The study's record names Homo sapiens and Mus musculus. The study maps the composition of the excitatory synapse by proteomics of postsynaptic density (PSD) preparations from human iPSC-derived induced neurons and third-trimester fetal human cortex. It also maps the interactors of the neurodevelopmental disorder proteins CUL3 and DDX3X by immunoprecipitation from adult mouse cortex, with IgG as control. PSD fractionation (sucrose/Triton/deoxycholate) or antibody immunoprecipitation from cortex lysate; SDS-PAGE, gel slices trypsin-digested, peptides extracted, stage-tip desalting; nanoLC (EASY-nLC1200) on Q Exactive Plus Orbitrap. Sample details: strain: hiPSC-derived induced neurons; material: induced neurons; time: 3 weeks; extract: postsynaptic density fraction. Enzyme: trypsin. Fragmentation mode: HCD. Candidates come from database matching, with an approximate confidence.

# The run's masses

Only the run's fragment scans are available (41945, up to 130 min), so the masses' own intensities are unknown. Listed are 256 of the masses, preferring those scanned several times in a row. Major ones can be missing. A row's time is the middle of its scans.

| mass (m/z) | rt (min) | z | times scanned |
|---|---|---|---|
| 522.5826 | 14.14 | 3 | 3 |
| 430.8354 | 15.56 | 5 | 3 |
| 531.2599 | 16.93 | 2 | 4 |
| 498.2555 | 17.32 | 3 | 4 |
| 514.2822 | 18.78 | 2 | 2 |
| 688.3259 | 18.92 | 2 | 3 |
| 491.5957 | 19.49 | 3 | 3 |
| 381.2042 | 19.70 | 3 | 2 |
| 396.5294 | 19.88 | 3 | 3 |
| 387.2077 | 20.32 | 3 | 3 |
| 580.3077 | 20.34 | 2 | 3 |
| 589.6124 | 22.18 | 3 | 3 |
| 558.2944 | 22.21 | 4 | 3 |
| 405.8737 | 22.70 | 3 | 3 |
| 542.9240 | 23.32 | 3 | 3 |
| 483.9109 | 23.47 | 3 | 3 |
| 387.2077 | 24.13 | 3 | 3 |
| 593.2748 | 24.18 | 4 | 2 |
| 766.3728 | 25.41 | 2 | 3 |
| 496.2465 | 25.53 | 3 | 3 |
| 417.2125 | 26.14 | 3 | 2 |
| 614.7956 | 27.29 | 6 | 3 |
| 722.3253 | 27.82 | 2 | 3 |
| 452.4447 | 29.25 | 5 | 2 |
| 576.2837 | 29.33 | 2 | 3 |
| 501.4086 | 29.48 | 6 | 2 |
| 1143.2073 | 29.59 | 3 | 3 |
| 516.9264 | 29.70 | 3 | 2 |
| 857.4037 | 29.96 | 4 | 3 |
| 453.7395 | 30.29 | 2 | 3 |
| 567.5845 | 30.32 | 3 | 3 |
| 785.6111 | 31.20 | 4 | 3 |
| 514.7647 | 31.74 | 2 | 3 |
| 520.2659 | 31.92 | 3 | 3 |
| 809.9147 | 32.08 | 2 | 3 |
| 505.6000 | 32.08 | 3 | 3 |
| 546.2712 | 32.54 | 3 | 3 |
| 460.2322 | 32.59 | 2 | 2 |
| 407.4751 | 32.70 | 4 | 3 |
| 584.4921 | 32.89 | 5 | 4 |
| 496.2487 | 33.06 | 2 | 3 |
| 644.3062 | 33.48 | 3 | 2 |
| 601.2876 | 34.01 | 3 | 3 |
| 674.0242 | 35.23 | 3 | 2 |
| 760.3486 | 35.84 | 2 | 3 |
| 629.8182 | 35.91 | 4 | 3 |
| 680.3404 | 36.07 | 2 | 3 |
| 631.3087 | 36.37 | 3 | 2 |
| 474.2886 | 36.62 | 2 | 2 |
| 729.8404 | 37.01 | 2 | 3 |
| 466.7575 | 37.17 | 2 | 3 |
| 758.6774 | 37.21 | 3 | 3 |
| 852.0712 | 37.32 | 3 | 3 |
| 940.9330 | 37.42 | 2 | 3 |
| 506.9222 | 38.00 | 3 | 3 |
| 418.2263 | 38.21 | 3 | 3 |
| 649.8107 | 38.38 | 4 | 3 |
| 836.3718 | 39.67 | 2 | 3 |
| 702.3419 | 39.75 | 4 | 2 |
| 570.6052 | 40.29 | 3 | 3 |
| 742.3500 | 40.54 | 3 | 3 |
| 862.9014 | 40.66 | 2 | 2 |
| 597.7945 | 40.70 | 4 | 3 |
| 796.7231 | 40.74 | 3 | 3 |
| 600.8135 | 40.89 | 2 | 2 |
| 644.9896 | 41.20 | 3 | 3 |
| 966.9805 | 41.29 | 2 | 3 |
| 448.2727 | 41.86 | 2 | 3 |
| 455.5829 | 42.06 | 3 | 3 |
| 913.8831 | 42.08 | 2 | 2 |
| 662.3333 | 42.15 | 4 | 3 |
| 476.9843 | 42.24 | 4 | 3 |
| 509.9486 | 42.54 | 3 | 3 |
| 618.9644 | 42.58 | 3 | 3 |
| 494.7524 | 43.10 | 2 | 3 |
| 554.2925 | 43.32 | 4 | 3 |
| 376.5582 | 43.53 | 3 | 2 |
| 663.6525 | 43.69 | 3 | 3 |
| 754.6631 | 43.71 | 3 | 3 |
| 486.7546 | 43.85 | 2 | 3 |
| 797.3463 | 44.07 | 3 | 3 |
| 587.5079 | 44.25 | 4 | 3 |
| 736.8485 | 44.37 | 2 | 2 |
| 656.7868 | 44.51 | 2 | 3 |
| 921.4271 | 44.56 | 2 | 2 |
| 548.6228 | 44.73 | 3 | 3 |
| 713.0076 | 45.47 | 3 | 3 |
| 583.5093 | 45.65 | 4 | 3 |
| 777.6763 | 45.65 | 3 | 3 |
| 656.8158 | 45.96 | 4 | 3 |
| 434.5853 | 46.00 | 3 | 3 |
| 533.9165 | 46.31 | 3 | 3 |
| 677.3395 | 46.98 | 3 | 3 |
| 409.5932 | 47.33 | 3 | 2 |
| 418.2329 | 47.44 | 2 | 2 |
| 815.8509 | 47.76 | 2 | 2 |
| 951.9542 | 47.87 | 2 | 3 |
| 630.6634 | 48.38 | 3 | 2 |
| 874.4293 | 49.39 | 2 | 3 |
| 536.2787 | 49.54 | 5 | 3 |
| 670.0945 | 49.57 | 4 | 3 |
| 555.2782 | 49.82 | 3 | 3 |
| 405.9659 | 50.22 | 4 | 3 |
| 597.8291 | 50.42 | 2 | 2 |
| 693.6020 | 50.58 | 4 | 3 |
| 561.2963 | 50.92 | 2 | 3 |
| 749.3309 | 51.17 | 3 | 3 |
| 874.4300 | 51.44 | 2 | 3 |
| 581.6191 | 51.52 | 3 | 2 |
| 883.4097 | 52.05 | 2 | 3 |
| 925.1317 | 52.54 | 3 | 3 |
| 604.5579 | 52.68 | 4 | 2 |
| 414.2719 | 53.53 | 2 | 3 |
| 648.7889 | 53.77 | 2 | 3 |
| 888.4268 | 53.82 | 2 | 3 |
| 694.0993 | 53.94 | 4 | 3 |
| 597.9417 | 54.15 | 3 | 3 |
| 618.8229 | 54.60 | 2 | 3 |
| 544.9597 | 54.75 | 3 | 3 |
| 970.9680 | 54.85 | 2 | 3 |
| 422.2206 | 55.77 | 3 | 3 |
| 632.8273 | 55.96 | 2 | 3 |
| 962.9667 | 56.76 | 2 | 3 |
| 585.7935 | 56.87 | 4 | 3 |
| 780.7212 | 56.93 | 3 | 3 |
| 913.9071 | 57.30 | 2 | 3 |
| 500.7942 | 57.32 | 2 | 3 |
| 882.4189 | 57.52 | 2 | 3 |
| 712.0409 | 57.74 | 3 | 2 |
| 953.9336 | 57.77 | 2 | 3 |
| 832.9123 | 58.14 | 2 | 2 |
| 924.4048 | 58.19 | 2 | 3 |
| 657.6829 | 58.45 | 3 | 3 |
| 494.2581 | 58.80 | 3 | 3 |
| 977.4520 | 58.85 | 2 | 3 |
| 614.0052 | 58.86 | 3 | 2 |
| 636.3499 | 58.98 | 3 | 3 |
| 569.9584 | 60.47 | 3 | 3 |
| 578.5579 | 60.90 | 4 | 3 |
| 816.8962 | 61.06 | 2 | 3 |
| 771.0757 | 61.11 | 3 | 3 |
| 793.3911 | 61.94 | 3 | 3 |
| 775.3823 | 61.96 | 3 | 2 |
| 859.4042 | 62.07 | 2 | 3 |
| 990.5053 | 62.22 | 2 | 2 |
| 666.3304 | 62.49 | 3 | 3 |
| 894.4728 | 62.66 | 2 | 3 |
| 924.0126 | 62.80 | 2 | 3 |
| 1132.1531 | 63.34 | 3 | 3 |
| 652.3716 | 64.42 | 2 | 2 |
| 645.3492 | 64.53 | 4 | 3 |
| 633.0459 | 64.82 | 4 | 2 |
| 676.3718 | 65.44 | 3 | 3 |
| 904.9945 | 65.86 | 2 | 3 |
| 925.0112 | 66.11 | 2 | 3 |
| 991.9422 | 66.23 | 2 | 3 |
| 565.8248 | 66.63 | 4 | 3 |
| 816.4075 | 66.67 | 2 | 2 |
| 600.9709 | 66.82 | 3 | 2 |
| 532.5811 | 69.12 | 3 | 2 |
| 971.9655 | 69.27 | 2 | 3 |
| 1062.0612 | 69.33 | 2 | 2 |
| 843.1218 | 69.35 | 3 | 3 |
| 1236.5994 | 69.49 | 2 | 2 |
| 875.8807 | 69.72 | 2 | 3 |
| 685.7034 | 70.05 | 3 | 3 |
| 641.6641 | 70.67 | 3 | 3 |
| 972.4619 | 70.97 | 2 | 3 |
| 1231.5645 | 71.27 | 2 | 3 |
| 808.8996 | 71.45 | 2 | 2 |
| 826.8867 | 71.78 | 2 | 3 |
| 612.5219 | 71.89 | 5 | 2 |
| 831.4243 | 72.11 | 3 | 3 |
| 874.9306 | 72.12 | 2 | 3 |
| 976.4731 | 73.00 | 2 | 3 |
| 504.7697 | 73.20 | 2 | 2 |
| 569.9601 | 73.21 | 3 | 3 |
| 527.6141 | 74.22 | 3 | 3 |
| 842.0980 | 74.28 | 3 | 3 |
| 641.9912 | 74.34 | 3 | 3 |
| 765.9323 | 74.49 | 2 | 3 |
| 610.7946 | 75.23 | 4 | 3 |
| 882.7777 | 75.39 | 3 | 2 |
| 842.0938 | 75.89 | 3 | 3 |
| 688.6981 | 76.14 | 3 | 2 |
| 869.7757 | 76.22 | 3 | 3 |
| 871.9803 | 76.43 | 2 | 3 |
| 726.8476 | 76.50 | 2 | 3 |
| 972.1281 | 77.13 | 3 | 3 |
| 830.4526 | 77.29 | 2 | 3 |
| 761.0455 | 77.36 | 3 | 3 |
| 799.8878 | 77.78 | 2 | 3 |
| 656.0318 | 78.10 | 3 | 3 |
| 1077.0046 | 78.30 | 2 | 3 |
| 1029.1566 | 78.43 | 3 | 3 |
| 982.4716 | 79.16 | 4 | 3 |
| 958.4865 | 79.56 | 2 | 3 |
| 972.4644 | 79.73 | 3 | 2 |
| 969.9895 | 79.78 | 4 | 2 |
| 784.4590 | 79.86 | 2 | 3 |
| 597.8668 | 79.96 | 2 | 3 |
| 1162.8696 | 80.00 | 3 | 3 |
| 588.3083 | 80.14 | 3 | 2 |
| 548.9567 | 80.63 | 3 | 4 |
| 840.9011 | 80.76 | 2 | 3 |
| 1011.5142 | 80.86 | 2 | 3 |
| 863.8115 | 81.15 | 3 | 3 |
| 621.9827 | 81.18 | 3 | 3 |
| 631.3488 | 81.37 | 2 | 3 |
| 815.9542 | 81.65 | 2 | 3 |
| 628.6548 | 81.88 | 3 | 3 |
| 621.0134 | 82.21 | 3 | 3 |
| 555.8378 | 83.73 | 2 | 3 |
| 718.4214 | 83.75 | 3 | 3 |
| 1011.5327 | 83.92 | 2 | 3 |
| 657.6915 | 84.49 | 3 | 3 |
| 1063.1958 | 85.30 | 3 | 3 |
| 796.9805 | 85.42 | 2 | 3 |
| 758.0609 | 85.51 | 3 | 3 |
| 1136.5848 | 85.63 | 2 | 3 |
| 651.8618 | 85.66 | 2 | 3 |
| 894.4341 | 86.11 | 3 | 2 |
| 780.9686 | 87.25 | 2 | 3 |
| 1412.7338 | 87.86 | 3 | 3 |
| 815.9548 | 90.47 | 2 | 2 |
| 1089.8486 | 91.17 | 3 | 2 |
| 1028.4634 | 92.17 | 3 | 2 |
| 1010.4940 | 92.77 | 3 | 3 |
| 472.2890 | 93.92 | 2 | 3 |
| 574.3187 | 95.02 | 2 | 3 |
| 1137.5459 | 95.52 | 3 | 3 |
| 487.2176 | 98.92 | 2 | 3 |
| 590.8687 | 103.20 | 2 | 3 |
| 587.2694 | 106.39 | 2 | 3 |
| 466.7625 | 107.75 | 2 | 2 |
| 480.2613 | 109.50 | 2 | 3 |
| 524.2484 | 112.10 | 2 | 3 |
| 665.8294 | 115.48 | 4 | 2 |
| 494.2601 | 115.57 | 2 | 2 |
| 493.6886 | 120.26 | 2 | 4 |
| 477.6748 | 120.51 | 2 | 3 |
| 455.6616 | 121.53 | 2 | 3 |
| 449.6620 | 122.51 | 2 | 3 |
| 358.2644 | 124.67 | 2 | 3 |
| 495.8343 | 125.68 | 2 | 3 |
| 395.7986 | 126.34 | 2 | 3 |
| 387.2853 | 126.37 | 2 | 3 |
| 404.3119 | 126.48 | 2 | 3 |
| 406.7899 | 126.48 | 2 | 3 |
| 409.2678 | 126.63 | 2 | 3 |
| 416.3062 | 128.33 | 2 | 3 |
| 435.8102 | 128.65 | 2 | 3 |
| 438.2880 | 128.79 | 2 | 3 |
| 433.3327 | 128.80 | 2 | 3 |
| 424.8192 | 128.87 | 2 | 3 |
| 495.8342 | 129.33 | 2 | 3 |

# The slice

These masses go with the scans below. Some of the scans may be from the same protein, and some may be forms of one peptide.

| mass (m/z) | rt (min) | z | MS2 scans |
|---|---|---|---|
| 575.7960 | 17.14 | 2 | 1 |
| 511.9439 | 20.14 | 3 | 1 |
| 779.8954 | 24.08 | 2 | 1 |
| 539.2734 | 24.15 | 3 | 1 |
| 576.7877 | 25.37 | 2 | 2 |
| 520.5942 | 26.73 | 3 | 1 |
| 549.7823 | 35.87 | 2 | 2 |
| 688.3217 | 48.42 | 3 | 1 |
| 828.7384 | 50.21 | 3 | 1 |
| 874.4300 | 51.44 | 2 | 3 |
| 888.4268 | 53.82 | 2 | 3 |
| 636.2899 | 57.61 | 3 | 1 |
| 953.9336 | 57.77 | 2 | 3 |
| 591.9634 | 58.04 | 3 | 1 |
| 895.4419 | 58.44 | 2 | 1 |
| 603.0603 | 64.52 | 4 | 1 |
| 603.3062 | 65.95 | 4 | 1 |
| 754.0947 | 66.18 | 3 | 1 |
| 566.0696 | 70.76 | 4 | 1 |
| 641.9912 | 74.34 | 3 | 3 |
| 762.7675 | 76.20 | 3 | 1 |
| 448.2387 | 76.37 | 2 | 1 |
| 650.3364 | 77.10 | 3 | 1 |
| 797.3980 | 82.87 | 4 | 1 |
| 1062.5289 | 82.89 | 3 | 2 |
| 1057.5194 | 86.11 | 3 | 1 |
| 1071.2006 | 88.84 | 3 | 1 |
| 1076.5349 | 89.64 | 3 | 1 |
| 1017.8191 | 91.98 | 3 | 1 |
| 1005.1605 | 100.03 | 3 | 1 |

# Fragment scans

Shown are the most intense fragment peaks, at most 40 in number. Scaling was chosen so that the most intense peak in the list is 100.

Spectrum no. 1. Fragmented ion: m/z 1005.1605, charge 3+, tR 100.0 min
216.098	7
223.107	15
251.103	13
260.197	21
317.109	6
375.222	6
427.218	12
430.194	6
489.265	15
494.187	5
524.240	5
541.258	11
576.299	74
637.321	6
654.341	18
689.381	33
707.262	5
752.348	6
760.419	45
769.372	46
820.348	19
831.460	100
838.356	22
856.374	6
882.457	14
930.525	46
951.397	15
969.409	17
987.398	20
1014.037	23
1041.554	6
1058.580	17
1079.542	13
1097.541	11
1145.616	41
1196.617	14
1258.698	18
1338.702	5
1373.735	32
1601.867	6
ID: SYSSSSGSLMPSLENLDLSQVAAISNDLK, confident
From: Neurofilament light polypeptide (NEFL, P07196)
Assignments: 831.460 (y8) | 576.299 (y5) | 930.525 (y9) | 760.419 (y7) | 1145.616 (y11) | 689.381 (y6) | 1373.735 (y13) | 1014.037 (y19^2) | 838.356 (b9-H2O) | 260.197 (y2) | 987.398 (b10) | 654.341 (int PSLENL) | 1258.698 (y12) | 969.409 (b10-H2O) | 1058.580 (y10) | 489.265 (y4) | 223.107 (a2) | 251.103 (b2) | 427.218 (int PSLE) | 541.258 (int PSLEN) | 216.098 (int SQ) | 375.222 (y3) | 856.374 (b9) | 317.109 (int SND) | 1041.554 (y10-NH3) | 430.194 (int ISND) | 494.187 (b5-H2O)

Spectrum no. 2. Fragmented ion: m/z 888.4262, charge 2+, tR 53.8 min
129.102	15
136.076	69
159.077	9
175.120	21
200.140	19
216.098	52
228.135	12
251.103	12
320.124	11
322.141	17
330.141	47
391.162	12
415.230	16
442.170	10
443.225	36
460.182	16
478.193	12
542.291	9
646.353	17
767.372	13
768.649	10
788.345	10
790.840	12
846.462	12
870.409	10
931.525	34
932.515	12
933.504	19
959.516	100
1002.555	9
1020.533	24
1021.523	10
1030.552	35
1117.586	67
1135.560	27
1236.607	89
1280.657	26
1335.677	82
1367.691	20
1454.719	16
ID: SAYSSYSAPVSSS(fo)LSVR, unlikely / SAYSSYSAPVSSSLS(fo)VR, unlikely / SAYSSYSAPVS(fo)SSLSVR, unlikely / SAYSSYSAPVSS(fo)SLSVR, unlikely
From: Neurofilament light polypeptide (NEFL, P07196)
Assignments (best match): 959.516 (y9) | 136.076 (immonium Y) | 1117.586 (y11) | 1030.552 (y10) | 1280.657 (y12) | 175.120 (y1) | 1367.691 (y13) | 322.141 (b3) | 1454.719 (y14) | 391.162 (b4-H2O) | 478.193 (b5-H2O) | 159.077 (b2)

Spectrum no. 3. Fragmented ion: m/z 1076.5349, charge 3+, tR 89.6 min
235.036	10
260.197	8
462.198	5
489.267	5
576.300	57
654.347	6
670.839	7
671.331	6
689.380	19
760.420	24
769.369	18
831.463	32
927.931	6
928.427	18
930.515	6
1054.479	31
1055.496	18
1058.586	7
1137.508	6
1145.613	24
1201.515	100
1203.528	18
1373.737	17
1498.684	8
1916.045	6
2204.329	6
ID: (ac)-RSYSSSSGSLM(ox)PSLENLDLSQVAAISNDLK, unlikely
From: Neurofilament light polypeptide (NEFL, P07196), if the peptide is right
Assignments: 1201.515 (b11) | 576.300 (y5) | 831.463 (y8) | 1054.479 (b10) | 1145.613 (y11) | 760.420 (y7) | 689.380 (y6) | 1373.737 (y13) | 260.197 (y2) | 1498.684 (b14) | 1058.586 (y10) | 930.515 (y9) | 654.347 (int PSLENL) | 927.931 (b17^2) | 462.198 (b9-H2O^2) | 489.267 (y4)

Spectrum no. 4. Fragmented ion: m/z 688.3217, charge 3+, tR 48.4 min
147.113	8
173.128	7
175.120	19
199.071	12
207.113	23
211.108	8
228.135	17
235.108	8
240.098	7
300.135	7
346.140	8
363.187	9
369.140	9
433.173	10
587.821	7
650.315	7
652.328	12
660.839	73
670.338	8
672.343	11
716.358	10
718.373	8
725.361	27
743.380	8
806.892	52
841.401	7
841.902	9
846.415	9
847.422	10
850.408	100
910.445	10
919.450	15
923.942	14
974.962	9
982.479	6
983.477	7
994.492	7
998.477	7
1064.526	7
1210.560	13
ID: (ac)-SSFSYEPYYSTSYKRR, probable
From: Neurofilament light polypeptide (NEFL, P07196)
Assignments: 850.408 (y13^2) | 660.839 (y10^2) | 806.892 (y12^2) | 725.361 (y11^2) | 207.113 (int SF-CO) | 175.120 (y1) | 923.942 (y14^2) | 652.328 (y10-NH3^2) | 199.071 (b2-H2O) | 716.358 (y11-H2O^2) | 433.173 (b4-H2O) | 841.902 (y13-NH3^2) | 235.108 (int SF) | 346.140 (b3-H2O) | 841.401 (y13-H2O^2)

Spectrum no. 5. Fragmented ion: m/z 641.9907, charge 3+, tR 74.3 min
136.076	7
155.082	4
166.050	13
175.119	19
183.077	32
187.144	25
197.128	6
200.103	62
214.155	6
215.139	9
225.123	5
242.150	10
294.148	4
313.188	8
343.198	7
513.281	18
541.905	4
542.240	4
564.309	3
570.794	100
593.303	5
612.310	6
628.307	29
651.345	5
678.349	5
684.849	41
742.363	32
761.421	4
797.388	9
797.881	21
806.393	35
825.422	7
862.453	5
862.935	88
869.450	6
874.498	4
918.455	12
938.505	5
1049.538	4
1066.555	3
ID: AQLQDLN(deam)DRFASFIER, confident
From: Neurofilament light polypeptide (NEFL, P07196)
Assignments: 570.794 (y9^2) | 862.935 (y14^2) | 200.103 (b2) | 684.849 (y11^2) | 806.393 (y13^2) | 183.077 (b2-NH3) | 742.363 (y12^2) | 628.307 (y10^2) | 797.881 (y13-NH3^2) | 175.119 (y1) | 513.281 (y8^2) | 918.455 (y15-NH3^2) | 242.150 (int QL) | 797.388 (y13-H2O^2) | 313.188 (b3) | 214.155 (int QL-CO) | 869.450 (y7) | 651.345 (y5) | 564.309 (y4)

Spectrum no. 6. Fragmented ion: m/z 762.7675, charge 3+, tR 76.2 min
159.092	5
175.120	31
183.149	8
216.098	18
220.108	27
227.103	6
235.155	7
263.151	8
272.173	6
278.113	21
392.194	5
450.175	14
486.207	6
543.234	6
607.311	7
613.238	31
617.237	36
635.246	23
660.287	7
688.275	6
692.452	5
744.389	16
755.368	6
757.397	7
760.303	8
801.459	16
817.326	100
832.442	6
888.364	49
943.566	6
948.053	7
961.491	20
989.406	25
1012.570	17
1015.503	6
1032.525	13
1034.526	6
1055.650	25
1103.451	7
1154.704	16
ID: (+26)-VHELEQQNKVLEAELLVLR, unlikely
From: Neurofilament light polypeptide (NEFL, P07196), if the peptide is right
Assignments: 175.120 (y1) | 1055.650 (y9) | 1012.570 (y17^2) | 1154.704 (y10) | 263.151 (b2) | 948.053 (y16^2) | 235.155 (a2) | 392.194 (b3)

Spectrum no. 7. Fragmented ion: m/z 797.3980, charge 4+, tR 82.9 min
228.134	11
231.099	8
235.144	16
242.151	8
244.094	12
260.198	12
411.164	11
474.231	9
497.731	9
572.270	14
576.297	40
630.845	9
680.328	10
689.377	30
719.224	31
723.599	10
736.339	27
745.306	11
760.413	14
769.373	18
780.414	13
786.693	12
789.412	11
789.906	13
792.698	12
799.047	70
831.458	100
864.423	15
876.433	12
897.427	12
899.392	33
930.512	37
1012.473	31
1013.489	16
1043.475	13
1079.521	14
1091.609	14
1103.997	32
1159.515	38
ID: RSYSSSSGSLM(ox)PSLENLDLSQVAAISNDLK via the M+1 peak, probable / RSYSSSSGSLM(ox)PSLEN(deam)LDLSQVAAISNDLK, unlikely
From: Neurofilament light polypeptide (NEFL, P07196)
Assignments (best match): 831.458 (y8) | 576.297 (y5) | 1159.515 (b11) | 930.512 (y9) | 899.392 (b9) | 1012.473 (b10) | 689.377 (y6) | 760.413 (y7) | 260.198 (y2) | 244.094 (int EN) | 228.134 (int NL) | 497.731 (b10-H2O^2) | 242.151 (int VAA)

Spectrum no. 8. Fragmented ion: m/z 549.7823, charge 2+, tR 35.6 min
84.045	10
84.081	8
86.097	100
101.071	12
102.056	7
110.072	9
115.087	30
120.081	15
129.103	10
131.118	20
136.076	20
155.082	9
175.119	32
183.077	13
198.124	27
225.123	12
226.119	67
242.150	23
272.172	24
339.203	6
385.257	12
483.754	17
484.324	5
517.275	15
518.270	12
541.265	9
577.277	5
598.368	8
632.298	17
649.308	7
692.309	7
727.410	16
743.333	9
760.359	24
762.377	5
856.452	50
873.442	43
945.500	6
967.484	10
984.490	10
ID: (+26)-AQLQDLNDR, probable
From: Neurofilament light polypeptide (NEFL, P07196)
Assignments: 86.097 (immonium L/I) | 226.119 (b2) | 873.442 (y7) | 175.119 (y1) | 198.124 (a2) | 760.359 (y6) | 242.150 (int QL) | 632.298 (y5) | 517.275 (y4) | 101.071 (immonium Q) | 84.045 (immonium Q-NH3) | 743.333 (y6-NH3) | 541.265 (precursor-NH3^2) | 339.203 (b3)

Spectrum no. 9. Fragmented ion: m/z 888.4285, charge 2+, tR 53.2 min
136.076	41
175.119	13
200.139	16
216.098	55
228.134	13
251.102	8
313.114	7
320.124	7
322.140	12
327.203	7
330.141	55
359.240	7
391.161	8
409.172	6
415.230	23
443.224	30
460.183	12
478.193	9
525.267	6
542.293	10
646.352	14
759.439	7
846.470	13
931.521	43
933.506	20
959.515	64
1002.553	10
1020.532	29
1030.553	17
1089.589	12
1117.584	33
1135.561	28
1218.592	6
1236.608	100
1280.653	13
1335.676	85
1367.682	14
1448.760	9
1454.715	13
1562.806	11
ID: SAYSSYSAPVSSS(fo)LSVR, unlikely / SAYSSYSAPVSSSLS(fo)VR, unlikely / SAYSSYSAPVS(fo)SSLSVR, unlikely / SAYSSYSAPVSS(fo)SLSVR, unlikely
From: Neurofilament light polypeptide (NEFL, P07196), if the peptide is right
Assignments (best match): 959.515 (y9) | 136.076 (immonium Y) | 1117.584 (y11) | 1030.553 (y10) | 1367.682 (y13) | 1280.653 (y12) | 1454.715 (y14) | 175.119 (y1) | 322.140 (b3) | 478.193 (b5-H2O) | 391.161 (b4-H2O) | 409.172 (b4)

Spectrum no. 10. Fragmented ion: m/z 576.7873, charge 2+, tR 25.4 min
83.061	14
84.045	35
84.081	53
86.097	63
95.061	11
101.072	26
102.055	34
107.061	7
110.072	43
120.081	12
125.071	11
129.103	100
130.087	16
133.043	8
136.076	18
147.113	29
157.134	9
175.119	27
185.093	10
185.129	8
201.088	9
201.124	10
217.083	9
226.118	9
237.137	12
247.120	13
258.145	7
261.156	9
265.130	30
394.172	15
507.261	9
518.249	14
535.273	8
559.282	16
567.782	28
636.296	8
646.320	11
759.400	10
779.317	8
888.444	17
ID: (fo)-VHELEQQNK, probable
From: Neurofilament light polypeptide (NEFL, P07196)
Assignments: 129.103 (y1-H2O) | 86.097 (immonium L/I) | 84.081 (immonium K-NH3) | 110.072 (immonium H) | 84.045 (immonium E-H2O) | 102.055 (immonium E) | 265.130 (b2) | 147.113 (y1) | 567.782 (precursor-H2O^2) | 101.072 (immonium Q) | 888.444 (y7) | 130.087 (y1-NH3) | 394.172 (b3) | 247.120 (b2-H2O) | 237.137 (a2) | 646.320 (y5) | 759.400 (y6) | 261.156 (y2) | 507.261 (b4) | 636.296 (b5)

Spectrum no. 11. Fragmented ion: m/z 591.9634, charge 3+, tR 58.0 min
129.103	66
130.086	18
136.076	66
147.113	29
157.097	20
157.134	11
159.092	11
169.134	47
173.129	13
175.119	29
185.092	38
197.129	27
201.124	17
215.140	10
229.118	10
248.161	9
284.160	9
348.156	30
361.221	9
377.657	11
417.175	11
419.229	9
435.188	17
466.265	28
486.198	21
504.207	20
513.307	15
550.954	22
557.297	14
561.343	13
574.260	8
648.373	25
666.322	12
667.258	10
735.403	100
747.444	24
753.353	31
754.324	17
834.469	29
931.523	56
ID: (+26)-SAYSSYSAPVSSSLSVR, probable
From: Neurofilament light polypeptide (NEFL, P07196)
Assignments: 735.403 (y7) | 136.076 (immonium Y) | 931.523 (y9) | 169.134 (int PV-CO) | 185.092 (b2) | 348.156 (b3) | 175.119 (y1) | 834.469 (y8) | 466.265 (y9^2) | 197.129 (int PV) | 648.373 (y6) | 504.207 (b5-H2O) | 157.097 (a2) | 201.124 (int SL) | 435.188 (b4) | 173.129 (int SL-CO) | 417.175 (b4-H2O) | 284.160 (int PVS) | 361.221 (y3)

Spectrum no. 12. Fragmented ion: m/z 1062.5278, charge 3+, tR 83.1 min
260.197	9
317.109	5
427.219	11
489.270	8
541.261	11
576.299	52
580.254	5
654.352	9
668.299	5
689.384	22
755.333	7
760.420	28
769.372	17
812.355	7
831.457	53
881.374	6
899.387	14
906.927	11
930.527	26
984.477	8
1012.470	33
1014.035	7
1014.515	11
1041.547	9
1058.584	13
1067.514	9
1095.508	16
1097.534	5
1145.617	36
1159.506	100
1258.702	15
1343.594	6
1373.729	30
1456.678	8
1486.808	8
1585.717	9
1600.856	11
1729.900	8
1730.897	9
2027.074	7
Relative to scan 1, the neutral mass is about 172.10 Da heavier. Shared peaks include scan 1's y7, y8, y9, y10, y11, y12, y13 and y19^2. Moved by the same mass: scan 1's b10 to 1159.506 (b11 here).
ID: RSYSSSSGSLM(ox)PSLENLDLSQVAAISNDLK, confident
From: Neurofilament light polypeptide (NEFL, P07196)
Assignments: 1159.506 (b11) | 831.457 (y8) | 576.299 (y5) | 1145.617 (y11) | 1012.470 (b10) | 1373.729 (y13) | 760.420 (y7) | 930.527 (y9) | 689.384 (y6) | 1095.508 (b11-CH4SO) | 1258.702 (y12) | 899.387 (b9) | 1058.584 (y10) | 427.219 (int PSLE) | 1600.856 (y15) | 906.927 (b17^2) | 541.261 (int PSLEN) | 1730.897 (y16 M+1) | 1585.717 (b15) | 260.197 (y2) | 489.270 (y4) | 1486.808 (y14) | 984.477 (a10) | 1456.678 (b14) | 1729.900 (y16) | 1014.035 (y19^2) | 755.333 (b7) | 2027.074 (y19) | 812.355 (b8) | 881.374 (b9-H2O) | 1343.594 (b13) | 317.109 (int SND) | 668.299 (b6) | 580.254 (b11^2)

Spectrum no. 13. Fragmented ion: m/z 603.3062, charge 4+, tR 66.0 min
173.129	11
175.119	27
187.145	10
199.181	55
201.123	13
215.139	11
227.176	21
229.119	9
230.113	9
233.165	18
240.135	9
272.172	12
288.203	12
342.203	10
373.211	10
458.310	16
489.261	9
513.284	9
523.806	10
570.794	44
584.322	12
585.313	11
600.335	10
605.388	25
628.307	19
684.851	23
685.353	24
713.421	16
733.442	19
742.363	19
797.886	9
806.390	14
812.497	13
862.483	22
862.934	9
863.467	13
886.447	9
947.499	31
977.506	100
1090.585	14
Relative to scan 5, the neutral mass is about 486.25 Da heavier. The peaks in common include that scan's y1, y8^2, y9^2, y10^2, y11^2, y12^2, y13^2 and y14^2.
ID: TQEKAQLQDLN(deam)DRFASFIER, probable
From: Neurofilament light polypeptide (NEFL, P07196)
Assignments: 570.794 (y9^2) | 175.119 (y1) | 685.353 (y11^2 M+1) | 684.851 (y11^2) | 742.363 (y12^2) | 628.307 (y10^2) | 806.390 (y13^2) | 513.284 (y8^2) | 230.113 (b2) | 797.886 (y13-NH3^2) | 862.934 (y14^2)

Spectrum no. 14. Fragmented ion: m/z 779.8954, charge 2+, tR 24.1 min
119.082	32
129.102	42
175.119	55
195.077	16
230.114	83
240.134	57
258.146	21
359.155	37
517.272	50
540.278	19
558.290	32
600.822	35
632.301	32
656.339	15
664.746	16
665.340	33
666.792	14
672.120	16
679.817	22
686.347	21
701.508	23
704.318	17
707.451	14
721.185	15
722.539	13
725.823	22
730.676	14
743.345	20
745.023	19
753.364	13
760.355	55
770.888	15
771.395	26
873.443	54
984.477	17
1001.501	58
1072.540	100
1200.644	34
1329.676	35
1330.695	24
Against scan 8, this peptide measures about 460.23 Da heavier. The peaks in common include that scan's y1, y4, y5, y6 and y7. Shifted by that mass: that scan's b2 to 686.347 (b6 here).
ID: TQEKAQLQDLNDR, confident
From: Neurofilament light polypeptide (NEFL, P07196)
Assignments: 1072.540 (y9) | 230.114 (b2) | 1001.501 (y8) | 240.134 (int EK-H2O) | 175.119 (y1) | 760.355 (y6) | 873.443 (y7) | 517.272 (y4) | 359.155 (b3) | 600.822 (y10^2) | 1329.676 (y11) | 1200.644 (y10) | 665.340 (y11^2) | 632.301 (y5) | 558.290 (b5) | 771.395 (precursor-H2O^2 M+1) | 258.146 (int EK) | 686.347 (b6) | 540.278 (b5-H2O) | 984.477 (y8-NH3) | 656.339 (y11-H2O^2) | 770.888 (precursor-H2O^2)

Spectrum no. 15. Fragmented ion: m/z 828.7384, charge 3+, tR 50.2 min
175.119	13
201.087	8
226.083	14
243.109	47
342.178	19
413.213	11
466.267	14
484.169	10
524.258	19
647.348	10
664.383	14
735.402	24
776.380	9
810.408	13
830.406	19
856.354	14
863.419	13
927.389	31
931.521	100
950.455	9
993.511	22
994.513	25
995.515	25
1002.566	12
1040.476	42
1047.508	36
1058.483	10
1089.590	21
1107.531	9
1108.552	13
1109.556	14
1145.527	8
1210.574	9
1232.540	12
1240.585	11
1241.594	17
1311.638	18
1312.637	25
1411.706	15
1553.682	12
ID: SGYSTAR(me)SAYSSYSAPVSSSLSVR, unlikely
From: Neurofilament light polypeptide (NEFL, P07196), if the peptide is right
Assignments: 931.521 (y9) | 1040.476 (b10-H2O) | 735.402 (y7) | 1089.590 (y11) | 466.267 (y9^2) | 175.119 (y1) | 1002.566 (y10) | 1553.682 (b15) | 1232.540 (b12) | 1058.483 (b10) | 1145.527 (b11)

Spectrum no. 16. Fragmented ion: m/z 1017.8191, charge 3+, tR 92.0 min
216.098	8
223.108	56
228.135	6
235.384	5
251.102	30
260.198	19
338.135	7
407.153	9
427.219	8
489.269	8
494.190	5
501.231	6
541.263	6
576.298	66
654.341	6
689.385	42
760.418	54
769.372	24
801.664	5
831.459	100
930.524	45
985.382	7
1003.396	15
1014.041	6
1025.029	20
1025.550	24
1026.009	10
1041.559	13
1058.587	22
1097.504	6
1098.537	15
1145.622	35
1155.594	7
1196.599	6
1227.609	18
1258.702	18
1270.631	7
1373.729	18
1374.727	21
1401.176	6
Relative to scan 1, the neutral mass is about 37.98 Da heavier. The peaks in common include that scan's y6, y7, y8, y9, y10, y11, y12 and y13.
ID: SYSSSSGSLM(ox)PSLENLDLSQVAAISNDLK and a sodium ion in place of a proton (+21.982 Da), position not fixed by the fragments, probable
From: Neurofilament light polypeptide (NEFL, P07196)
Assignments: 831.459 (y8) | 576.298 (y5) | 223.108 (a2) | 760.418 (y7) | 930.524 (y9) | 689.385 (y6) | 1145.622 (y11) | 251.102 (b2) | 1058.587 (y10) | 1374.727 (y13 M+1) | 1025.029 (y19^2) | 260.198 (y2) | 1373.729 (y13) | 1258.702 (y12) | 1003.396 (b10) | 1098.537 (y20^2) | 1041.559 (y10-NH3) | 407.153 (b4-H2O) | 216.098 (int SQ) | 489.269 (y4) | 985.382 (b10-H2O) | 1270.631 (y24^2) | 338.135 (b3) | 228.135 (int NL) | 1401.176 (y27^2) | 494.190 (b5-H2O)

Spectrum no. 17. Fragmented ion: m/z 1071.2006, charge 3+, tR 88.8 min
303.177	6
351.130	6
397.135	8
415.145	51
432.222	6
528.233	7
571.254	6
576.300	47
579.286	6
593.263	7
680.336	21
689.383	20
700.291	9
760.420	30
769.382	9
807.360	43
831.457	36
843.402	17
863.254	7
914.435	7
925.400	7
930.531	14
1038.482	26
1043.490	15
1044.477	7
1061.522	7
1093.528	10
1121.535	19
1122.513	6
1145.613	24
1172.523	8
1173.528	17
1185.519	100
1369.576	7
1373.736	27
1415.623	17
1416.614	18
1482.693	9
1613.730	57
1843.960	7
ID: unknown

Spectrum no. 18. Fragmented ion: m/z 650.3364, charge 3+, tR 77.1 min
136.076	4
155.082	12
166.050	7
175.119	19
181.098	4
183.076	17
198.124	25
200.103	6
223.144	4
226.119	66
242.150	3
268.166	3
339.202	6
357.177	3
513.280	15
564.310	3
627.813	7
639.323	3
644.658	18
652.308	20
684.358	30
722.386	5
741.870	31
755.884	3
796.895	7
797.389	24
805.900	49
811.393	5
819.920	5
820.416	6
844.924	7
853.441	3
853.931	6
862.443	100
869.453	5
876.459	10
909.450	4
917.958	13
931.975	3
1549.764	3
Against scan 8, the neutral mass is about 850.44 Da heavier. The peaks in common include scan 8's b2, b3 and y1.
ID: (+26)-AQLQDLNDRFASFIER, probable
From: Neurofilament light polypeptide (NEFL, P07196)
Assignments: 862.443 (y14^2) | 226.119 (b2) | 805.900 (y13^2) | 741.870 (y12^2) | 684.358 (y11^2) | 198.124 (a2) | 797.389 (y13-NH3^2) | 175.119 (y1) | 644.658 (precursor-NH3^3) | 513.280 (y8^2) | 917.958 (y15-NH3^2) | 627.813 (y10^2) | 796.895 (y13-H2O^2) | 339.202 (b3) | 853.931 (y14-NH3^2) | 722.386 (y6) | 869.453 (y7) | 357.177 (int LQD) | 853.441 (y14-H2O^2) | 242.150 (int QL) | 564.310 (y4)

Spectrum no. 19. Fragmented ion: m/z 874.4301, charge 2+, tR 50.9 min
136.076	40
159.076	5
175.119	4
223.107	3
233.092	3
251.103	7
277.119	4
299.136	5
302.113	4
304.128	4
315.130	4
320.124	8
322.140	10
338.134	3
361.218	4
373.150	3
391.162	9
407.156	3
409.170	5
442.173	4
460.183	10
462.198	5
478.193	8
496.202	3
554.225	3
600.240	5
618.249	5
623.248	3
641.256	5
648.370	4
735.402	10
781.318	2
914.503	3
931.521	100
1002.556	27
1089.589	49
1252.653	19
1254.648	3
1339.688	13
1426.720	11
Against scan 11, the neutral mass is about 26.02 Da lighter. Recurring here: scan 11's y1, y3, y6, y7 and y9. Moved by the same mass: that scan's b3 to 322.140, b4 to 409.170.
ID: SAYSSYSAPVSSSLSVR, confident
From: Neurofilament light polypeptide (NEFL, P07196)
Assignments: 931.521 (y9) | 1089.589 (y11) | 136.076 (immonium Y) | 1002.556 (y10) | 1252.653 (y12) | 1339.688 (y13) | 1426.720 (y14) | 322.140 (b3) | 735.402 (y7) | 391.162 (b4-H2O) | 478.193 (b5-H2O) | 320.124 (int YSS-H2O) | 251.103 (int YS) | 409.170 (b4) | 159.076 (b2) | 641.256 (b6-H2O) | 175.119 (y1) | 304.128 (b3-H2O) | 648.370 (y6) | 361.218 (y3) | 496.202 (b5) | 338.134 (int YSS) | 914.503 (y9-NH3) | 233.092 (int YS-H2O) | 223.107 (int YS-CO)

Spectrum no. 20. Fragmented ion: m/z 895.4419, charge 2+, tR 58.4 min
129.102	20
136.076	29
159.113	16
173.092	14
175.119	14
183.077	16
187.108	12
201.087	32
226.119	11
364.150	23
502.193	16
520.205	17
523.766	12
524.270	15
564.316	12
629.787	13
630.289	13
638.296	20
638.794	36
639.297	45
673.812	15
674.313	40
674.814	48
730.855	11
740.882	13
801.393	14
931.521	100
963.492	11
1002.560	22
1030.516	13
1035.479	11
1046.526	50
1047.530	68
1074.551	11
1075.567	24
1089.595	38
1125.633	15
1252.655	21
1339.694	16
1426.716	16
Relative to scan 19, the neutral mass is about 42.02 Da heavier. Recurring here: that scan's y1, y9, y10, y11, y12, y13 and y14.
ID: (ac)-SAYSSYSAPVSSSLSVR, probable
From: Neurofilament light polypeptide (NEFL, P07196)
Assignments: 931.521 (y9) | 1089.595 (y11) | 201.087 (b2) | 136.076 (immonium Y) | 364.150 (b3) | 1002.560 (y10) | 1252.655 (y12) | 520.205 (b5-H2O) | 1426.716 (y14) | 183.077 (b2-H2O) | 1339.694 (y13) | 173.092 (a2) | 175.119 (y1)

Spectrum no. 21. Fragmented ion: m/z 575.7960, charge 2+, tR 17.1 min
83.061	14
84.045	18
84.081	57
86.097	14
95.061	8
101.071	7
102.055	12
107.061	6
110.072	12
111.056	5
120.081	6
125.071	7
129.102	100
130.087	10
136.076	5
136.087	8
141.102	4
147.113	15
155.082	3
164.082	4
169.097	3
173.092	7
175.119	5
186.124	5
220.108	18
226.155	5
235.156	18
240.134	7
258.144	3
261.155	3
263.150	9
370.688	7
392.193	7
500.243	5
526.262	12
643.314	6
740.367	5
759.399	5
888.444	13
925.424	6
Compared with scan 10, the neutral mass is about 1.98 Da lighter. Recurring here: that scan's y1, y2, y6 and y7. Shifted by that mass: scan 10's b2 to 263.150, b3 to 392.193.
ID: (+26)-VHELEQQNK, likely
From: Neurofilament light polypeptide (NEFL, P07196), if the peptide is right
Assignments: 129.102 (y1-H2O) | 84.081 (immonium K-NH3) | 235.156 (a2) | 84.045 (immonium E-H2O) | 147.113 (y1) | 86.097 (immonium L/I) | 888.444 (y7) | 110.072 (immonium H) | 102.055 (immonium E) | 130.087 (y1-NH3) | 263.150 (b2) | 392.193 (b3) | 101.071 (immonium Q) | 500.243 (y4-NH3) | 759.399 (y6) | 261.155 (y2)

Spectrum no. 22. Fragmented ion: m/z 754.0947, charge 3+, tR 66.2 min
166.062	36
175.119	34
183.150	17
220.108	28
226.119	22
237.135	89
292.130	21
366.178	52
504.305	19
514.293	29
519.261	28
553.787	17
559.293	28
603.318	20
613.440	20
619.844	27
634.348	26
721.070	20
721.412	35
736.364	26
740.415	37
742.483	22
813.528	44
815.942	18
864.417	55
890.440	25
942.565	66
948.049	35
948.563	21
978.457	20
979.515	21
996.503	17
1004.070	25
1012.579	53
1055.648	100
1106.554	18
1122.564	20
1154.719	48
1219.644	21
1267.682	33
ID: VHELEQQNKVLEAELLVLR, confident
From: Neurofilament light polypeptide (NEFL, P07196)
Assignments: 1055.648 (y9) | 237.135 (b2) | 942.565 (y8) | 864.417 (b7) | 1012.579 (y17^2) | 366.178 (b3) | 1154.719 (y10) | 813.528 (y7) | 948.049 (y16^2) | 175.119 (y1) | 736.364 (b6) | 1004.070 (y17-NH3^2) | 742.483 (y6) | 613.440 (y5) | 721.070 (y18^3) | 603.318 (b10^2) | 978.457 (b8) | 1106.554 (b9) | 553.787 (b9^2)

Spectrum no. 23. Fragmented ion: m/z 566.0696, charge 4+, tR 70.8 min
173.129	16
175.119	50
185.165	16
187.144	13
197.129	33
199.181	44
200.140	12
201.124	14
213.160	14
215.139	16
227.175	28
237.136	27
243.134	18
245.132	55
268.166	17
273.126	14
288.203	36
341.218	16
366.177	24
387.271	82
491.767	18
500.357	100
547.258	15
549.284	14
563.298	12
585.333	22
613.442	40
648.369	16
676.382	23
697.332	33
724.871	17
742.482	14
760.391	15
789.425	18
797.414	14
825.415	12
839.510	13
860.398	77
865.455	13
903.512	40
Compared with scan 22, this peptide measures about 0.99 Da heavier. The peaks in common include scan 22's b2, b3, y1, y5 and y6.
ID: VHELEQQN(deam)KVLEAELLVLR, possible / VHELEQ(deam)QNKVLEAELLVLR, unlikely / VHELEQQ(deam)NKVLEAELLVLR, unlikely
From: Neurofilament light polypeptide (NEFL, P07196)
Assignments (best match): 500.357 (y4) | 387.271 (y3) | 175.119 (y1) | 613.442 (y5) | 288.203 (y2) | 237.136 (b2) | 366.177 (b3) | 724.871 (b12^2) | 760.391 (b13^2) | 742.482 (y6)

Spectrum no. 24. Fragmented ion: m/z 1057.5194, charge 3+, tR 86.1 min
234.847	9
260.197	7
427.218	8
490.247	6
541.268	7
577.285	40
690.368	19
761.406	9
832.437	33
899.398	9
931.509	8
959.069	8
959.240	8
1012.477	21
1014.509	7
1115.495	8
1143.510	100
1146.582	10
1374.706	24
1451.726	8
Against scan 12, the neutral mass is about 15.03 Da lighter. The peaks in common include that scan's b9, b10 and y2.
ID: RSYSSSSGSLMPSLENLDLSQVAAISN(deam)DLK, probable
From: Neurofilament light polypeptide (NEFL, P07196)
Assignments: 1143.510 (b11) | 577.285 (y5) | 832.437 (y8) | 1374.706 (y13) | 1012.477 (b10) | 690.368 (y6) | 1146.582 (y11) | 761.406 (y7) | 899.398 (b9) | 931.509 (y9) | 427.218 (int PSLE) | 1014.509 (y19^2) | 260.197 (y2) | 490.247 (y4)

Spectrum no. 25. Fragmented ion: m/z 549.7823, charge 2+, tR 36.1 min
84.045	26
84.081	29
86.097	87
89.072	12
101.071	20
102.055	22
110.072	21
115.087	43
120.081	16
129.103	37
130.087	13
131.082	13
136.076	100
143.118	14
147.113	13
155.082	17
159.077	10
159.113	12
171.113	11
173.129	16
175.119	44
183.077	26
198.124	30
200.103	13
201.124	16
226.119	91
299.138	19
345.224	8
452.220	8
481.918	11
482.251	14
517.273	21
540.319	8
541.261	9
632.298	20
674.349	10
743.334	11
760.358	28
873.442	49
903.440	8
Same precursor as scan 8. Shared peaks include scan 8's b2, y1, y4, y5, y6 and y7.
ID: (+26)-AQLQDLNDR, probable
From: Neurofilament light polypeptide (NEFL, P07196)
Assignments: 226.119 (b2) | 86.097 (immonium L/I) | 873.442 (y7) | 175.119 (y1) | 198.124 (a2) | 760.358 (y6) | 84.045 (immonium Q-NH3) | 517.273 (y4) | 632.298 (y5) | 101.071 (immonium Q) | 743.334 (y6-NH3)

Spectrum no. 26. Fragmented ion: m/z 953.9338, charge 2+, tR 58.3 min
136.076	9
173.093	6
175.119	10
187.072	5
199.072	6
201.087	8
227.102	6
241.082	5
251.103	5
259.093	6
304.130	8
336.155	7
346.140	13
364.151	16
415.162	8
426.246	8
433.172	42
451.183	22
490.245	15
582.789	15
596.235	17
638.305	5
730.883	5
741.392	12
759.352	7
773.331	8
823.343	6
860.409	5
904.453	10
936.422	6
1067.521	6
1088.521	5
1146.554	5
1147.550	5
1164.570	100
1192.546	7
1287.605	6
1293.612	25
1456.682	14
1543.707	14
ID: (ac)-SSFSYEPYYSTSYKR, confident
From: Neurofilament light polypeptide (NEFL, P07196)
Assignments: 1164.570 (y9) | 433.172 (b4-H2O) | 1293.612 (y10) | 451.183 (b4) | 596.235 (b5-H2O) | 364.151 (b3) | 582.789 (y9^2) | 1456.682 (y11) | 1543.707 (y12) | 346.140 (b3-H2O) | 741.392 (y6) | 175.119 (y1) | 904.453 (y7) | 136.076 (immonium Y) | 336.155 (a3) | 227.102 (int EP) | 199.072 (b2-H2O) | 1067.521 (y8) | 1147.550 (y9-NH3) | 638.305 (y10-H2O^2) | 251.103 (int SY) | 1146.554 (y9-H2O)

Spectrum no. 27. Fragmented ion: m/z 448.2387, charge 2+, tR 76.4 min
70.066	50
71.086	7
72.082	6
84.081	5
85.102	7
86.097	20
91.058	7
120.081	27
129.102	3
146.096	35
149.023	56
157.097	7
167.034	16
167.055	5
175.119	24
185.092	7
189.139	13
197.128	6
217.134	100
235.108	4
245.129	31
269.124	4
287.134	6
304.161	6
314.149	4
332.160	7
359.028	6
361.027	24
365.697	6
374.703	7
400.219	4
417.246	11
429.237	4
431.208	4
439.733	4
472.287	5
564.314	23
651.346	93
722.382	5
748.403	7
Relative to scan 18, the neutral mass is about 1053.52 Da lighter. Recurring here: that scan's y1, y4 and y6.
ID: (+26)-FASFIER, probable
From: Neurofilament light polypeptide (NEFL, P07196)
Assignments: 217.134 (a2) | 651.346 (y5) | 146.096 (a1) | 245.129 (b2) | 120.081 (immonium F) | 175.119 (y1) | 564.314 (y4) | 86.097 (immonium L/I) | 417.246 (y3) | 332.160 (b3) | 304.161 (y2) | 287.134 (y2-NH3) | 722.382 (y6) | 400.219 (y3-NH3) | 235.108 (int SF) | 314.149 (b3-H2O)

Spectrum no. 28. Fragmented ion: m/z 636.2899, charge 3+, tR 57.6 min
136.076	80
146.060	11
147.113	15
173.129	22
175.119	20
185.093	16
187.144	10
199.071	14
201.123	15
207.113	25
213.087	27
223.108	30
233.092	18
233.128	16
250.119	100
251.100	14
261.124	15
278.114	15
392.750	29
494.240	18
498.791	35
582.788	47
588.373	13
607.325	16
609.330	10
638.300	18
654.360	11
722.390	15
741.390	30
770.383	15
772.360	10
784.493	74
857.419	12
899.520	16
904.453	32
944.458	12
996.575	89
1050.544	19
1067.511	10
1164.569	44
The same neutral mass as scan 26, in a different charge state. The peaks in common include scan 26's y1, y6, y7, y8, y9 and y9^2.
ID: (ac)-SSFSYEPYYSTSYKR, confident
From: Neurofilament light polypeptide (NEFL, P07196)
Assignments: 136.076 (immonium Y) | 582.788 (y9^2) | 1164.569 (y9) | 904.453 (y7) | 741.390 (y6) | 175.119 (y1) | 638.300 (y10-H2O^2) | 199.071 (b2-H2O) | 654.360 (y5) | 1067.511 (y8) | 772.360 (y12^2)

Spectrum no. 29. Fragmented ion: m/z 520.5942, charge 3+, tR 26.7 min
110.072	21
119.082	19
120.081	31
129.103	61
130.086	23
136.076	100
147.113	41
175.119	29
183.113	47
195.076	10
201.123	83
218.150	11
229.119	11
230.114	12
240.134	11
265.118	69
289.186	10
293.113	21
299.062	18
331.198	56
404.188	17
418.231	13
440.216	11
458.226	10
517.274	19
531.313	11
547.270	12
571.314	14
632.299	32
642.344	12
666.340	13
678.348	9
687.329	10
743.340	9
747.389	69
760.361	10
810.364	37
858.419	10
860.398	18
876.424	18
Against scan 14, the neutral mass is about 0.98 Da heavier. Recurring here: scan 14's b2, y1, y4, y5 and y6. Moved by the same mass: that scan's b6 to 687.329.
ID: TQEKAQ(deam)LQDLNDR, likely / TQ(deam)EKAQLQDLNDR, unlikely
From: Neurofilament light polypeptide (NEFL, P07196)
Assignments (best match): 632.299 (y5) | 175.119 (y1) | 517.274 (y4) | 404.188 (y3) | 230.114 (b2) | 760.361 (y6) | 687.329 (b6) | 743.340 (y6-NH3)

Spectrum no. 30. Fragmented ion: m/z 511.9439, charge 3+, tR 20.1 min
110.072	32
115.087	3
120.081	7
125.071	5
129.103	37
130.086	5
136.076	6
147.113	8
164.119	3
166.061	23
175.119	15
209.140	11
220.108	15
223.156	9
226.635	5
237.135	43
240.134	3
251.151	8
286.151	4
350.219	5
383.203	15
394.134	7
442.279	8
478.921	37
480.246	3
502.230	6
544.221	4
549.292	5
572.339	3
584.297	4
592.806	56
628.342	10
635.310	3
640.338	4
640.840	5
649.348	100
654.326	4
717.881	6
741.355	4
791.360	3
ID: VHISSVR(me)SGYSTAR, probable
From: Neurofilament light polypeptide (NEFL, P07196)
Assignments: 649.348 (y12^2) | 592.806 (y11^2) | 237.135 (b2) | 478.921 (y13^3) | 110.072 (immonium H) | 175.119 (y1) | 209.140 (a2) | 223.156 (int HI-CO) | 251.151 (int HI) | 136.076 (immonium Y) | 717.881 (y13^2) | 350.219 (b3) | 640.840 (y12-NH3^2) | 549.292 (y10^2) | 654.326 (y6) | 584.297 (y11-NH3^2) | 741.355 (y7) | 640.338 (y12-H2O^2)

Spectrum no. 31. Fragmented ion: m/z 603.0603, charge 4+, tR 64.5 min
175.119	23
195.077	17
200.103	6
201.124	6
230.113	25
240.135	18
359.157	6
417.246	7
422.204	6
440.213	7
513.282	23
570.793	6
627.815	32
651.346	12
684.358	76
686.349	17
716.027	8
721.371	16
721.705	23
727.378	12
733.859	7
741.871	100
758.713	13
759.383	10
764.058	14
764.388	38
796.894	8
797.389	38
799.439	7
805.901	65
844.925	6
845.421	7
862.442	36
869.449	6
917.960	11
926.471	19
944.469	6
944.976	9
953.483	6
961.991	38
Compared with scan 13, this peptide measures about 0.98 Da lighter. Recurring here: that scan's b2, y1, y8^2 and y9^2. Moved by the same mass, divided by the ion's charge: scan 13's y10^2 to 627.815, y11^2 to 684.358, y12^2 to 741.871, y13^2 to 805.901, y14^2 to 862.442.
ID: TQEKAQLQDLNDRFASFIER, confident
From: Neurofilament light polypeptide (NEFL, P07196)
Assignments: 741.871 (y12^2) | 684.358 (y11^2) | 805.901 (y13^2) | 797.389 (y13-NH3^2) | 961.991 (y16^2) | 862.442 (y14^2) | 627.815 (y10^2) | 230.113 (b2) | 513.282 (y8^2) | 175.119 (y1) | 926.471 (y15^2) | 686.349 (b6) | 727.378 (y18^3) | 651.346 (y5) | 917.960 (y15-NH3^2) | 796.894 (y13-H2O^2) | 799.439 (b7) | 417.246 (y3) | 570.793 (y9^2) | 869.449 (y7) | 953.483 (y16-NH3^2) | 359.157 (b3) | 200.103 (int AQ)

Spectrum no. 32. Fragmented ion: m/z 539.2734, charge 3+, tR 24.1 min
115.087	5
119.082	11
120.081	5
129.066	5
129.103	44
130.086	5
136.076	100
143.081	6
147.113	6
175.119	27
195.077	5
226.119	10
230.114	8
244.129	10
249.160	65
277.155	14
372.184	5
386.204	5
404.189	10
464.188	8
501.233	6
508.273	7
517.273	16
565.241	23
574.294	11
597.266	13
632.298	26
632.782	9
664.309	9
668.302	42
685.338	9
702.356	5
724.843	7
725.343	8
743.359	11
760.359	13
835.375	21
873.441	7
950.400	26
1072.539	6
Against scan 14, the neutral mass is about 57.02 Da heavier. The peaks in common include that scan's b2, y1, y4, y5, y6, y7 and y9. Moved by the same mass: scan 14's b6 to 743.359.
ID: TQEK(cam)AQLQDLNDR, likely / TQE(cam)KAQLQDLNDR, unlikely
From: Neurofilament light polypeptide (NEFL, P07196), if the peptide is right
Assignments (best match): 175.119 (y1) | 632.298 (y5) | 517.273 (y4) | 760.359 (y6) | 743.359 (b6) | 404.189 (y3) | 685.338 (y11-NH3^2) | 230.114 (b2) | 873.441 (y7) | 1072.539 (y9) | 372.184 (b6^2) | 386.204 (int EK(cam)A)

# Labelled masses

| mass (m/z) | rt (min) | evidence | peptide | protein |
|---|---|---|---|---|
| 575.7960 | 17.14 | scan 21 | (+26)-VHELEQQNK (uncertain) | NEFL, if the peptide is right |
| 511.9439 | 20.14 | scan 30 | VHISSVR(me)SGYSTAR | NEFL |
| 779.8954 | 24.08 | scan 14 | TQEKAQLQDLNDR | NEFL |
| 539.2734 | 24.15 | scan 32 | TQEK(cam)AQLQDLNDR (uncertain) | NEFL, if the peptide is right |
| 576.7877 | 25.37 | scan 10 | (fo)-VHELEQQNK | NEFL |
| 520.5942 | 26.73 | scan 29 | TQEKAQ(deam)LQDLNDR (site uncertain) | NEFL |
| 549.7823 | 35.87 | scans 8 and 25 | (+26)-AQLQDLNDR | NEFL |
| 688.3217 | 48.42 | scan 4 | (ac)-SSFSYEPYYSTSYKRR | NEFL |
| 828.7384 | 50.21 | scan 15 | SGYSTAR(me)SAYSSYSAPVSSSLSVR (only a guess) | NEFL, if the peptide is right |
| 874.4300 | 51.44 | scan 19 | SAYSSYSAPVSSSLSVR | NEFL |
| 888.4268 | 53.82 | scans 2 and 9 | SAYSSYSAPVSSS(fo)LSVR (site uncertain) | NEFL |
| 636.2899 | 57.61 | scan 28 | (ac)-SSFSYEPYYSTSYKR | NEFL |
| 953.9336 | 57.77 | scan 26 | (ac)-SSFSYEPYYSTSYKR | NEFL |
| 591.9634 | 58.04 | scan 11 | (+26)-SAYSSYSAPVSSSLSVR | NEFL |
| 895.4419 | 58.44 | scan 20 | (ac)-SAYSSYSAPVSSSLSVR | NEFL |
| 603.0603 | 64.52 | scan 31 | TQEKAQLQDLNDRFASFIER | NEFL |
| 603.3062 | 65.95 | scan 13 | TQEKAQLQDLN(deam)DRFASFIER | NEFL |
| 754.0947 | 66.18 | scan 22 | VHELEQQNKVLEAELLVLR | NEFL |
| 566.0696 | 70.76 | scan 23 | VHELEQQN(deam)KVLEAELLVLR (site uncertain) | NEFL |
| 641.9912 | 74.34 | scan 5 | AQLQDLN(deam)DRFASFIER | NEFL |
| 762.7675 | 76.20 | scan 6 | (+26)-VHELEQQNKVLEAELLVLR (only a guess) | NEFL, if the peptide is right |
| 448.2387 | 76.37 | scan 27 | (+26)-FASFIER | NEFL |
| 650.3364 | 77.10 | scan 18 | (+26)-AQLQDLNDRFASFIER | NEFL |
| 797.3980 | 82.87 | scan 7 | RSYSSSSGSLM(ox)PSLENLDLSQVAAISNDLK via the M+1 peak | NEFL |
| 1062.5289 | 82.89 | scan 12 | RSYSSSSGSLM(ox)PSLENLDLSQVAAISNDLK | NEFL |
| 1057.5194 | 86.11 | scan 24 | RSYSSSSGSLMPSLENLDLSQVAAISN(deam)DLK | NEFL |
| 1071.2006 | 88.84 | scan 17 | unknown | - |
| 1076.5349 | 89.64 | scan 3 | (ac)-RSYSSSSGSLM(ox)PSLENLDLSQVAAISNDLK (only a guess) | NEFL, if the peptide is right |
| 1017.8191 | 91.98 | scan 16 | SYSSSSGSLM(ox)PSLENLDLSQVAAISNDLK with a sodium ion in place of a proton (+21.982 Da); the site is not settled | NEFL |
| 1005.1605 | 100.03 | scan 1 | SYSSSSGSLMPSLENLDLSQVAAISNDLK | NEFL |

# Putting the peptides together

- Scans 1, 2, 4, 5, 7, 8, 10, 11, 12, 13, 14, 16, 18, 19, 20, 22, 23, 24, 25, 26, 27, 28, 29, 30 and 31: 13 peptides of Neurofilament light polypeptide (NEFL, P07196). These scans cover residues 2-17, 24-84 and 88-126 of its 543 residues. Scans 3, 6, 9, 15, 21 and 32 may belong here too.